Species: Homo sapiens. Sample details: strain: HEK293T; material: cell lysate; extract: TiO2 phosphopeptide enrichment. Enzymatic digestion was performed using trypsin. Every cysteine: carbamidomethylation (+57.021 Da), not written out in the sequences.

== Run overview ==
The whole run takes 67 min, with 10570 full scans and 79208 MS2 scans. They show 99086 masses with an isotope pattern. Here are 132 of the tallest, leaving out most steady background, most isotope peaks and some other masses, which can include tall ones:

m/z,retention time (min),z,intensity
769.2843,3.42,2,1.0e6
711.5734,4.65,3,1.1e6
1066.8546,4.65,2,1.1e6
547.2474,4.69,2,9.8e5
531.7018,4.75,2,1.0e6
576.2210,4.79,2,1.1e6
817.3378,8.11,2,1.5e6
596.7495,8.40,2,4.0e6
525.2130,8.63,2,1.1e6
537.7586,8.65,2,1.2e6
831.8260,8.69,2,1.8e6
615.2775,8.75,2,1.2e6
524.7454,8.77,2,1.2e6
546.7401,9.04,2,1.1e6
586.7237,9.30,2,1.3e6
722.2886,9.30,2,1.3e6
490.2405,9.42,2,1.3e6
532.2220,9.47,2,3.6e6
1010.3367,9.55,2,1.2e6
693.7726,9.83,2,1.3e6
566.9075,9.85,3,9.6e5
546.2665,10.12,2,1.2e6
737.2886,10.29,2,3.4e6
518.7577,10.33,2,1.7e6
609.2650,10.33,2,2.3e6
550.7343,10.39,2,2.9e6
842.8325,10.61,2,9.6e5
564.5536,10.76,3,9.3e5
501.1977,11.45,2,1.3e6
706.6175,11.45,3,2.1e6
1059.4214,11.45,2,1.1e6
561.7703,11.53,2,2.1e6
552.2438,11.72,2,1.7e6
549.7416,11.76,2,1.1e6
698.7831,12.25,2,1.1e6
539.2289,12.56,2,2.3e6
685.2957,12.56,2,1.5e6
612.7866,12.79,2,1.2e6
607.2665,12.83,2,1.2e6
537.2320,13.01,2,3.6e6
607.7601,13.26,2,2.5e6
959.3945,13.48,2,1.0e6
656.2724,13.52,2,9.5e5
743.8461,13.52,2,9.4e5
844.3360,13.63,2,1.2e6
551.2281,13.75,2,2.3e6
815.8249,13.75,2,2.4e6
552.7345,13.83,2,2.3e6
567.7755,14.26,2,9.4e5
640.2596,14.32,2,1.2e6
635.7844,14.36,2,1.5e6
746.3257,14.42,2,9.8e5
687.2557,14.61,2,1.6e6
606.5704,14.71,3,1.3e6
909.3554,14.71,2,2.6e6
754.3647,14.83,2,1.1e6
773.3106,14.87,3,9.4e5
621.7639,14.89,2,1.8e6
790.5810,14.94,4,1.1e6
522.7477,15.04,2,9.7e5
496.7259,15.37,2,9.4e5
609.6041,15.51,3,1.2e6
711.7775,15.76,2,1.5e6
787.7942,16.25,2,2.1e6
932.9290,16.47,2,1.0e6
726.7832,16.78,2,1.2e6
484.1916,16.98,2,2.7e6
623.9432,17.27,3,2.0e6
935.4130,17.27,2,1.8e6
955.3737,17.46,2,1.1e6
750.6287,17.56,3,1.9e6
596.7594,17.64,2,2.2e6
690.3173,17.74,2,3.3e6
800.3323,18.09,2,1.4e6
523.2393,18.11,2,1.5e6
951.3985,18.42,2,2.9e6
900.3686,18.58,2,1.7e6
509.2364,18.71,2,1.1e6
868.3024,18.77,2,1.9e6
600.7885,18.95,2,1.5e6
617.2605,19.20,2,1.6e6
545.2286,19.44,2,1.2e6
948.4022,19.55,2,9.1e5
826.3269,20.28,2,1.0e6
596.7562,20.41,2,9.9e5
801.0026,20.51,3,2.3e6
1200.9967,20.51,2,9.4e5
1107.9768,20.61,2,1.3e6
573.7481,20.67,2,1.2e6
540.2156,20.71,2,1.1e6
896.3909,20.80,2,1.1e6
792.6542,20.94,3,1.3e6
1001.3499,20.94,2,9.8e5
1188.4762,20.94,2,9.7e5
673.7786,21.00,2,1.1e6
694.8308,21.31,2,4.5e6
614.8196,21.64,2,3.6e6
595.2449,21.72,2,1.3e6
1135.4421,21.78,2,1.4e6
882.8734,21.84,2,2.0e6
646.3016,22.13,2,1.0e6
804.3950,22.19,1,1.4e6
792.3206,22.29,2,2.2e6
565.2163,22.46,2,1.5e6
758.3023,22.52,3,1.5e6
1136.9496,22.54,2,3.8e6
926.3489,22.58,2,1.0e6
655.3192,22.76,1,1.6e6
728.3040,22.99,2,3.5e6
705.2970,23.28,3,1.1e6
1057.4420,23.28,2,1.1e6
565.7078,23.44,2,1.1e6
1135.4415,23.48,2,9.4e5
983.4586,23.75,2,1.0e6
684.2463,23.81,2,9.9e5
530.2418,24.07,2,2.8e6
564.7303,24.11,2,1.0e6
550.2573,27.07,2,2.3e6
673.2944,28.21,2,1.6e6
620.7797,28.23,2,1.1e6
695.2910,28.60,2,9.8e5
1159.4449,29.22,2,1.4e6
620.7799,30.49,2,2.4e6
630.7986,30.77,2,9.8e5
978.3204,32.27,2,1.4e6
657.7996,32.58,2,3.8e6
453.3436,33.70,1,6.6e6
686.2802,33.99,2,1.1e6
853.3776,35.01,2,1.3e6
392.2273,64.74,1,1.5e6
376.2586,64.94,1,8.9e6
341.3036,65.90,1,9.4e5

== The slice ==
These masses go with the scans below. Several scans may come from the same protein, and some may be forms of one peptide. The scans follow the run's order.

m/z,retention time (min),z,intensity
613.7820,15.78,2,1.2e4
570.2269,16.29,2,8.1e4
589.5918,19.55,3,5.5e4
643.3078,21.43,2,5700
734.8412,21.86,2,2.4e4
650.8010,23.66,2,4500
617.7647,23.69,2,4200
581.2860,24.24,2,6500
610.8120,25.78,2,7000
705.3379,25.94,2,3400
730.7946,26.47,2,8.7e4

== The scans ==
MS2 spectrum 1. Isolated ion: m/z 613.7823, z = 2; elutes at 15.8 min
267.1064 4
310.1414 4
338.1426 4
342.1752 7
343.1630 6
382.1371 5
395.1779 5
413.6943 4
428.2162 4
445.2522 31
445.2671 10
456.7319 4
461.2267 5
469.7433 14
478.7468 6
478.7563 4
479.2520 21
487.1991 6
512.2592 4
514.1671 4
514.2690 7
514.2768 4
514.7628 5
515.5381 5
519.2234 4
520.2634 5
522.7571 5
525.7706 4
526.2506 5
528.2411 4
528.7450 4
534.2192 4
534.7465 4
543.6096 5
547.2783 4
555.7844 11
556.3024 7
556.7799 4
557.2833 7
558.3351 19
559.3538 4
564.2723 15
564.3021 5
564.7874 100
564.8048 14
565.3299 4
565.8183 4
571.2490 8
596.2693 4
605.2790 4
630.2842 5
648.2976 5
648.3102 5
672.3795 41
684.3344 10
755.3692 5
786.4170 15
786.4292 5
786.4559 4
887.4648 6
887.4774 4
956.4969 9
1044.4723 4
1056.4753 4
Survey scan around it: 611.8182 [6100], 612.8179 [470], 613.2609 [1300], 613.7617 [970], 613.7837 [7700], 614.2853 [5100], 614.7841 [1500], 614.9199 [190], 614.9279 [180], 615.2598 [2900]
Best hit: TAS(+79.97)TNNIAQAR (0.95)
Protein: Guanine nucleotide-binding protein G(I)/G(S)/G(O) subunit gamma-12 (GNG12, Q9UBI6)
Explained peaks: {"342.1752": "int. NNI", "343.1630": "b4-H3PO4", "445.2522": "y4", "478.7468": "y9-H3PO4 2+", "514.2690": "y10-H3PO4 2+", "519.2234": "y9-NH3 2+", "558.3351": "y5", "564.7874": "p-H3PO4 2+", "571.2490": "b6-H3PO4", "672.3795": "y6", "684.3344": "b7-H3PO4", "755.3692": "b8-H3PO4", "786.4170": "y7", "887.4648": "y8", "956.4969": "y9-H3PO4"}

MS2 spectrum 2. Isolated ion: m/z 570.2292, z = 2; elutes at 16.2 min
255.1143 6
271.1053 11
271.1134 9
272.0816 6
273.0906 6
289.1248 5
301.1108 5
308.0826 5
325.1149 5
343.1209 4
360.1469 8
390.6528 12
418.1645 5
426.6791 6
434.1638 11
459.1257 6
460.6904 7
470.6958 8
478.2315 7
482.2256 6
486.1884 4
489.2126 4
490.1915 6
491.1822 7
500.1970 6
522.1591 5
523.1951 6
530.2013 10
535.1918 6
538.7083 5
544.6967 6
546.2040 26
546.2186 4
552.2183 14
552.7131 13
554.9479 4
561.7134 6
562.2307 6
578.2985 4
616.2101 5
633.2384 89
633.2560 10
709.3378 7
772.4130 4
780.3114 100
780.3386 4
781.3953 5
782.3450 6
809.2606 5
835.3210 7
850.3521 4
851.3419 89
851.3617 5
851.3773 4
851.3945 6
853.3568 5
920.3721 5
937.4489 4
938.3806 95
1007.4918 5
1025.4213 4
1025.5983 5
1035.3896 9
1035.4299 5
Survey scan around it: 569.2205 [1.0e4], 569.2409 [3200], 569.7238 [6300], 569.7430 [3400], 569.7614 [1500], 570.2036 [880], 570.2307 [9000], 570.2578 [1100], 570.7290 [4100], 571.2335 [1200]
Best hit: NSSAFSY(+79.97)QR (0.99)
Protein: Condensin-2 complex subunit D3 (NCAPD3, P42695)
Explained peaks: {"271.1053": "b3-H2O", "343.1209": "b4-NH3", "360.1469": "b4", "390.6528": "y5 2+", "459.1257": "int. SY(+79.97)Q", "460.6904": "y7-H2O 2+", "489.2126": "b5-H2O", "490.1915": "b5-NH3", "546.2040": "y3", "561.7134": "p-NH3 2+", "616.2101": "y4-NH3", "633.2384": "y4", "780.3114": "y5", "851.3419": "y6", "920.3721": "y7-H2O", "938.3806": "y7", "1025.4213": "y8"}

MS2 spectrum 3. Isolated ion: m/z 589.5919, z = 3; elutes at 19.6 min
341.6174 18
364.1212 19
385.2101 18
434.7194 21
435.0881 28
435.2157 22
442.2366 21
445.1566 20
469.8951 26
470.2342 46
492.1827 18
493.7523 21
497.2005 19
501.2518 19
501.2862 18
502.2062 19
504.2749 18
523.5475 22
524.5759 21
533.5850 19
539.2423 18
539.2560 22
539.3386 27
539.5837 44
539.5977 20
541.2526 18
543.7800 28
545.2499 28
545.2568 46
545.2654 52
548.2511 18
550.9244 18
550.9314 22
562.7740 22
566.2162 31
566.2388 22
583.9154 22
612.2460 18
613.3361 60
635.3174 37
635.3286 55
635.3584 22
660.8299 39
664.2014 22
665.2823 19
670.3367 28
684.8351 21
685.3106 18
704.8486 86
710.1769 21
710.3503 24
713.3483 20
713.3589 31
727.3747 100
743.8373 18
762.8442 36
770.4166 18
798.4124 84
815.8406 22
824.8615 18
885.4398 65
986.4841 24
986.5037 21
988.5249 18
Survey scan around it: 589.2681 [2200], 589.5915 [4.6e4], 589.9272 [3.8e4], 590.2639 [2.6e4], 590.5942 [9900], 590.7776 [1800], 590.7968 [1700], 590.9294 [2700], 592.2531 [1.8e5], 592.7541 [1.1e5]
Best hit: ENSS(+79.97)PSVTSANLDHTK (0.80); ENS(+79.97)SPSVTSANLDHTK (0.15)
These differ only in where the modification sits.
Protein: Cyclin-K (CCNK, O75909)
Explained peaks (first sequence): {"385.2101": "int. PSVT", "434.7194": "y8-NH3 2+", "493.7523": "y9 2+", "497.2005": "b5-H3PO4", "583.9154": "p-NH3 3+", "613.3361": "y5", "635.3286": "y12 2+", "664.2014": "b6-H2O", "710.3503": "y6-NH3", "713.3483": "y14-H3PO4 2+", "727.3747": "y6", "798.4124": "y7", "885.4398": "y8", "986.4841": "y9"}

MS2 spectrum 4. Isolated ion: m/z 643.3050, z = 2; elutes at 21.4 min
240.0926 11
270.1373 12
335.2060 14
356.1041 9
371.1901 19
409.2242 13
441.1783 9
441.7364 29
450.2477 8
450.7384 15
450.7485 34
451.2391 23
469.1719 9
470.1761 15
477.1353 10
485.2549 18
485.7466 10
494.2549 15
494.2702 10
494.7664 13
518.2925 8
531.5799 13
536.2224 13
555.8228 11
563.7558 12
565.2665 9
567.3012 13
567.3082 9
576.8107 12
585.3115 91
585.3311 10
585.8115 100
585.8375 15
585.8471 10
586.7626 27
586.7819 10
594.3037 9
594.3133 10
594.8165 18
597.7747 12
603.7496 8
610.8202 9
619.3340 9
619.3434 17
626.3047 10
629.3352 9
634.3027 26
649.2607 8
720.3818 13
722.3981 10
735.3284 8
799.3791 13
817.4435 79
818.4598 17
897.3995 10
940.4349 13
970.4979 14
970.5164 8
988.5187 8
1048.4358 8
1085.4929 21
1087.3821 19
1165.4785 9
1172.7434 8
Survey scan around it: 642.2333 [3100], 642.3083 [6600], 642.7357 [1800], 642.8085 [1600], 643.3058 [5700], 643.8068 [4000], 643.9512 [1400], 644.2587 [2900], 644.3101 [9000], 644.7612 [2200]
Best hit: ISST(+79.97)PTTETIR (0.70); ISS(+79.97)TPTTETIR (0.25)
These differ only in where the modification sits.
Protein: ATPase family AAA domain-containing protein 5 (ATAD5, Q96QE3)
Explained peaks (first sequence): {"371.1901": "b4-H3PO4", "409.2242": "y7 2+", "441.1783": "a4", "450.7384": "y8-H3PO4 2+", "469.1719": "b4", "494.2549": "y9-H3PO4 2+", "518.2925": "y4", "586.7626": "y10 2+", "594.3133": "p-H3PO4 2+", "619.3434": "y5", "634.3027": "p-H2O 2+", "649.2607": "b6-H2O", "720.3818": "y6", "799.3791": "b8-H3PO4", "817.4435": "y7", "1085.4929": "y9"}

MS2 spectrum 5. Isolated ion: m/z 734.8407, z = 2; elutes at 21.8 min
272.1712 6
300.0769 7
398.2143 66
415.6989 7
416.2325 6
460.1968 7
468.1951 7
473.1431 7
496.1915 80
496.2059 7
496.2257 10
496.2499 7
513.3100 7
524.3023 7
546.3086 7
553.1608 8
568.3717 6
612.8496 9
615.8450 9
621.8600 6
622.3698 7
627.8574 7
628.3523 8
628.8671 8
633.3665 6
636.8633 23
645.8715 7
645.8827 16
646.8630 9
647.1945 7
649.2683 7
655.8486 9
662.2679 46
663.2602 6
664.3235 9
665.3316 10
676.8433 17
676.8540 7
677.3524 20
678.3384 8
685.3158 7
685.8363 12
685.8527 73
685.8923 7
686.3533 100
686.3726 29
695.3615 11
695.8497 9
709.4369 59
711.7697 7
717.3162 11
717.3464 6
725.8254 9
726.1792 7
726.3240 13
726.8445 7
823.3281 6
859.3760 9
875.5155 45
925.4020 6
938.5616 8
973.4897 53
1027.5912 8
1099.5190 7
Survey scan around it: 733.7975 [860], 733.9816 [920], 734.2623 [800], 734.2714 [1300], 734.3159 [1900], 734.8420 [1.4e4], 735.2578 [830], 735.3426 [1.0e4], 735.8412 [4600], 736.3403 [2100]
Best hit: ARST(+79.97)PS(+79.97)PVLQPR (0.85); something else (0.15)
Protein: Histone-lysine N-methyltransferase, H3 lysine-79 specific (DOT1L, Q8TEK3)
Explained peaks: {"272.1712": "y2", "398.2143": "b4-H3PO4", "468.1951": "a4", "496.1915": "b4", "513.3100": "y4", "662.2679": "b6-H3PO4", "685.8527": "p-H3PO4 2+", "686.3533": "p-H3PO4 2+ isotope", "709.4369": "y6", "725.8254": "p-H2O 2+", "726.3240": "p-NH3 2+", "875.5155": "y8-H3PO4", "973.4897": "y8", "1099.5190": "b10-H3PO4"}

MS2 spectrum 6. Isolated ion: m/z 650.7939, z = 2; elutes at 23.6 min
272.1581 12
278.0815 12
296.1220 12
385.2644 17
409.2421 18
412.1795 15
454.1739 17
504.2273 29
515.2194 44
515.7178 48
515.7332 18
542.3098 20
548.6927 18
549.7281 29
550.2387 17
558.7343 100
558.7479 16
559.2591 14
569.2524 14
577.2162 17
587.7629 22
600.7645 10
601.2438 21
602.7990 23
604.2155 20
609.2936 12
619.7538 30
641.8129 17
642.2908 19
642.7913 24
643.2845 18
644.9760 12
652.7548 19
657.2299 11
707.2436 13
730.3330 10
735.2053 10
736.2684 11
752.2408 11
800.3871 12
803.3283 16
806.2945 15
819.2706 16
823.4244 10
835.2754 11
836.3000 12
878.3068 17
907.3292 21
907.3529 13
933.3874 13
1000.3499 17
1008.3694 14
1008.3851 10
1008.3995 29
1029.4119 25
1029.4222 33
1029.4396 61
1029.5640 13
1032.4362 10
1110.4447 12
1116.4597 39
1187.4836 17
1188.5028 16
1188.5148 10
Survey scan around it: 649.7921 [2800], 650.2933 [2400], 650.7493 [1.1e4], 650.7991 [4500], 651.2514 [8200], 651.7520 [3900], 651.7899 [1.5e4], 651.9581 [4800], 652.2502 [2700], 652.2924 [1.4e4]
Best hit: IASPEGQDY(+79.97)LK (0.90)
Protein: RNA-splicing ligase RtcB homolog (RTCB, Q9Y3I0)
Explained peaks: {"272.1581": "b3", "412.1795": "int. PEGQ", "515.2194": "y8 2+", "515.7178": "y8 2+ isotope", "549.7281": "y9-H2O 2+", "558.7343": "y9 2+", "642.2908": "p-NH3 2+", "642.7913": "p-NH3 2+ isotope", "803.3283": "y6", "1029.4222": "y8", "1116.4597": "y9", "1187.4836": "y10"}

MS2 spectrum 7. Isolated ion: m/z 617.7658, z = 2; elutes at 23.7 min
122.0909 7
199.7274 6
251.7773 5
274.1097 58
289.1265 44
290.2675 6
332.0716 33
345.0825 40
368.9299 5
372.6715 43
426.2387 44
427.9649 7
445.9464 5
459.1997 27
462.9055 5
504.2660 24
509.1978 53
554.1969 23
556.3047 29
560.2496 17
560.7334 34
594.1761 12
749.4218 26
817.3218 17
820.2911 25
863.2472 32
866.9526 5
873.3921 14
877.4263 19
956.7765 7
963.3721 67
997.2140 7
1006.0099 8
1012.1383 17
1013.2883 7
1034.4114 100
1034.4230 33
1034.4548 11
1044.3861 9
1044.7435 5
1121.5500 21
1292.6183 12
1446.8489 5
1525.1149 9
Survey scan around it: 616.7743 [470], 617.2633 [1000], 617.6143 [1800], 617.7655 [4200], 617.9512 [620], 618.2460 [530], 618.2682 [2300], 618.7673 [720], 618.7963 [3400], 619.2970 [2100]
Best hit: LSADTY(+79.97)EDLK (0.90)
Protein: C-Maf-inducing protein (CMIP, Q8IY22)
Explained peaks: {"504.2660": "y4", "509.1978": "y8-NH3 2+", "963.3721": "y7", "1034.4114": "y8"}

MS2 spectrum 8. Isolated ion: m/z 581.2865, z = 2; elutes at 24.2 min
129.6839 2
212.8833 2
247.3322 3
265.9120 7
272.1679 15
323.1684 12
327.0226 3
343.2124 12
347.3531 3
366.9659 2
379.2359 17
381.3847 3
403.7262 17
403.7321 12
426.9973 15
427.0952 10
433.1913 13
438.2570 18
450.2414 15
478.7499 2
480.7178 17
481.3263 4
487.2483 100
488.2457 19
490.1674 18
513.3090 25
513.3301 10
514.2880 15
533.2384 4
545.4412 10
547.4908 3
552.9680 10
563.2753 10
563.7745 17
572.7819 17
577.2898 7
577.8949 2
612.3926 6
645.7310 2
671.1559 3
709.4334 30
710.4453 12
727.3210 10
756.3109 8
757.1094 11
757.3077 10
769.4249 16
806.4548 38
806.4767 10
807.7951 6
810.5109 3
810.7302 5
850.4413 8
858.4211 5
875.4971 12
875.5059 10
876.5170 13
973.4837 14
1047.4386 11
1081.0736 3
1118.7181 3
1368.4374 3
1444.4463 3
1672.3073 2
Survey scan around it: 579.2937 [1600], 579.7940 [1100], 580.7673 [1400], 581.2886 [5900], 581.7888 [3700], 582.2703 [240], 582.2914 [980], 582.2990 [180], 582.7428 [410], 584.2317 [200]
Relative to scan 5, this peptide measures about 307.11 Da lighter. The peaks in common include scan 5's y2, y4, y6 and y8.
Best hit: STPS(+79.97)PVLQPR (0.99)
Protein: Histone-lysine N-methyltransferase, H3 lysine-79 specific (DOT1L, Q8TEK3)
Explained peaks: {"272.1679": "y2", "438.2570": "y8-H3PO4 2+", "487.2483": "y8 2+", "513.3090": "y4", "572.7819": "p-NH3 2+", "612.3926": "y5", "709.4334": "y6", "858.4211": "y7-H2O", "875.5059": "y8-H3PO4", "973.4837": "y8"}

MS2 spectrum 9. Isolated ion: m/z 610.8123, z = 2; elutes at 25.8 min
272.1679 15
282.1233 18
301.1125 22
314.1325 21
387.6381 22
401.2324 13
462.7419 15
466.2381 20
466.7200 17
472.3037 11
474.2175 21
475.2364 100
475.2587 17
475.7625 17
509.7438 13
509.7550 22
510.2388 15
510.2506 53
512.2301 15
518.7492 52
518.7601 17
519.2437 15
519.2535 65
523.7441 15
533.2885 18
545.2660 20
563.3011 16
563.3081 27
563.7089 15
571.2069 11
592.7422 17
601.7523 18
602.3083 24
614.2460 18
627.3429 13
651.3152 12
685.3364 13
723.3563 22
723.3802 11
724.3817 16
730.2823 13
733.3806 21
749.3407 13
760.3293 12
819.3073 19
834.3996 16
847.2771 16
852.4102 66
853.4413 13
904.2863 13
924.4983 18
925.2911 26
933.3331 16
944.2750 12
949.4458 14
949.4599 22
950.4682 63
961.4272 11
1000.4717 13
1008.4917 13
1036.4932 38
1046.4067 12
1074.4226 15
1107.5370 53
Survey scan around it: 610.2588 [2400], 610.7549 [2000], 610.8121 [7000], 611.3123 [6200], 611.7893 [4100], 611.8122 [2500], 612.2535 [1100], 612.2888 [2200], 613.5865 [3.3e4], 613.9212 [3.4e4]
Compared with scan 6, the neutral mass is about 79.96 Da lighter. Moved by the same mass, divided by the ion's charge: scan 6's y6 to 723.3563, y8 to 949.4599, y8 2+ to 475.2364, y9 to 1036.4932, y9 2+ to 518.7492.
Best hit: IASPEGQDYLK (0.99)
Protein: RNA-splicing ligase RtcB homolog (RTCB, Q9Y3I0)
Explained peaks: {"301.1125": "int. GQD", "314.1325": "int. SPE", "466.2381": "y8-H2O 2+", "466.7200": "y8-NH3 2+", "475.2364": "y8 2+", "509.7438": "y9-H2O 2+", "510.2388": "y9-NH3 2+", "518.7492": "y9 2+", "519.2535": "y9 2+ isotope", "545.2660": "y10-H2O 2+", "602.3083": "p-NH3 2+", "723.3563": "y6", "834.3996": "y7-H2O", "852.4102": "y7", "949.4599": "y8", "961.4272": "b9", "1036.4932": "y9", "1107.5370": "y10"}

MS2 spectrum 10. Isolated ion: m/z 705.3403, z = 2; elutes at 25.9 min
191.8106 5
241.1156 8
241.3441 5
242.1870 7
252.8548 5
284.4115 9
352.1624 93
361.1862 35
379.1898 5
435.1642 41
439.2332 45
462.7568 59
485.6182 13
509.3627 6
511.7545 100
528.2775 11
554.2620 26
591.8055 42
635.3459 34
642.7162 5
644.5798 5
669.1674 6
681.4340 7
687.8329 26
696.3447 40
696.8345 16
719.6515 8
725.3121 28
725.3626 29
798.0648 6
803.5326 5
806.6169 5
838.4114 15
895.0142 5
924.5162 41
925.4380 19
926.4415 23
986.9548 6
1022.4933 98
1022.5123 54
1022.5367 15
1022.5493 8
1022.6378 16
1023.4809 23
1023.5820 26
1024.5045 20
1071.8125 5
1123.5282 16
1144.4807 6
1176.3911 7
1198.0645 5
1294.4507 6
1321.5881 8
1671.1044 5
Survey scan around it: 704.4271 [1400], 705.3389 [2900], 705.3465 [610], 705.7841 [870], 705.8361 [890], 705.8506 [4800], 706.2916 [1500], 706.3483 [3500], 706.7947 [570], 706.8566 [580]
Best hit: ASAGTPSLSAGVS(+79.97)PK (0.75); ASAGTPSLS(+79.97)AGVSPK (0.15)
These differ only in where the modification sits.
Protein: Histone-lysine N-methyltransferase, H3 lysine-79 specific (DOT1L, Q8TEK3)
Explained peaks (first sequence): {"462.7568": "y10-H3PO4 2+", "511.7545": "y10 2+", "554.2620": "b7-H2O", "696.3447": "p-H2O 2+", "696.8345": "p-NH3 2+", "725.3121": "y7", "838.4114": "y8", "924.5162": "y10-H3PO4", "925.4380": "y9", "1022.4933": "y10", "1123.5282": "y11", "1321.5881": "y14-NH3"}

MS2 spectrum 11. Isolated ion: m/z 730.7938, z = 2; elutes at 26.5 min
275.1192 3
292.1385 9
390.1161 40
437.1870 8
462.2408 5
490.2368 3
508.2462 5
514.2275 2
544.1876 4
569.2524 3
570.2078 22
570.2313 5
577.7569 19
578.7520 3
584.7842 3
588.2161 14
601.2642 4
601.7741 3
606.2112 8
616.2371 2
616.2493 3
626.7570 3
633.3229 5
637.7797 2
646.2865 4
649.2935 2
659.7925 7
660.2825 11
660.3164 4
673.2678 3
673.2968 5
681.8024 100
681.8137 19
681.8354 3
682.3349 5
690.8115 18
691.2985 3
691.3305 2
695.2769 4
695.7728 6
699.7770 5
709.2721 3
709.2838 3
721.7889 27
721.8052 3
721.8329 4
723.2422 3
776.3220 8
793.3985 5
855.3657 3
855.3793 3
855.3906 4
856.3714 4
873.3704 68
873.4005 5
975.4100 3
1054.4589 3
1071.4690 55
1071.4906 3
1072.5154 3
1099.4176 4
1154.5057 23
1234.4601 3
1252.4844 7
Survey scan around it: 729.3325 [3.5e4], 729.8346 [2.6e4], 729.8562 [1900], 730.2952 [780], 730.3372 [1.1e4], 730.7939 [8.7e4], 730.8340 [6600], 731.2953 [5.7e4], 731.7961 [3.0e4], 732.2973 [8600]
Best hit: ENCSPKEEPY(+79.97)K (0.40); ENCS(+79.97)PKEEPYK (0.05); something else (0.55)
These differ only in where the modification sits.
Protein: Sodium/myo-inositol cotransporter (SLC5A3, P53794), if the peptide is right
Explained peaks (first sequence): {"437.1870": "y6 2+", "570.2078": "b5-H2O", "588.2161": "b5", "616.2371": "y4", "681.8024": "p-H3PO4 2+", "721.7889": "p-H2O 2+", "855.3657": "y6-H2O", "856.3714": "y6-H2O isotope", "873.3704": "y6"}

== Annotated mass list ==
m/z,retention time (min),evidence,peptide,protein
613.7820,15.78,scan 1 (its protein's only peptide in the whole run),TAS(+79.97)TNNIAQAR,GNG12 (rests on one peptide)
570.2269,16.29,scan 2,NSSAFSY(+79.97)QR,NCAPD3
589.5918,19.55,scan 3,ENSS(+79.97)PSVTSANLDHTK (site uncertain),CCNK
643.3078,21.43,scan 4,ISST(+79.97)PTTETIR (site uncertain),ATAD5
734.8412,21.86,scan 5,ARST(+79.97)PS(+79.97)PVLQPR,DOT1L
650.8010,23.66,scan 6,IASPEGQDY(+79.97)LK,RTCB
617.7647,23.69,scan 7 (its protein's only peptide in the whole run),LSADTY(+79.97)EDLK,CMIP (rests on one peptide)
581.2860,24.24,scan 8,STPS(+79.97)PVLQPR,DOT1L
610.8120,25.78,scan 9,IASPEGQDYLK,RTCB
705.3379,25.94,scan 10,ASAGTPSLSAGVS(+79.97)PK (site uncertain),DOT1L
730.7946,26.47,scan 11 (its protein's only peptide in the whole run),ENCSPKEEPY(+79.97)K (only a guess),"SLC5A3, if the peptide is right (rests on one peptide)"

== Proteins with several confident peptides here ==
- Scans 5, 8 and 10: 3 peptides of Histone-lysine N-methyltransferase, H3 lysine-79 specific (DOT1L, Q8TEK3). These scans cover residues 897-908 and 1092-1106 of its 1537 residues.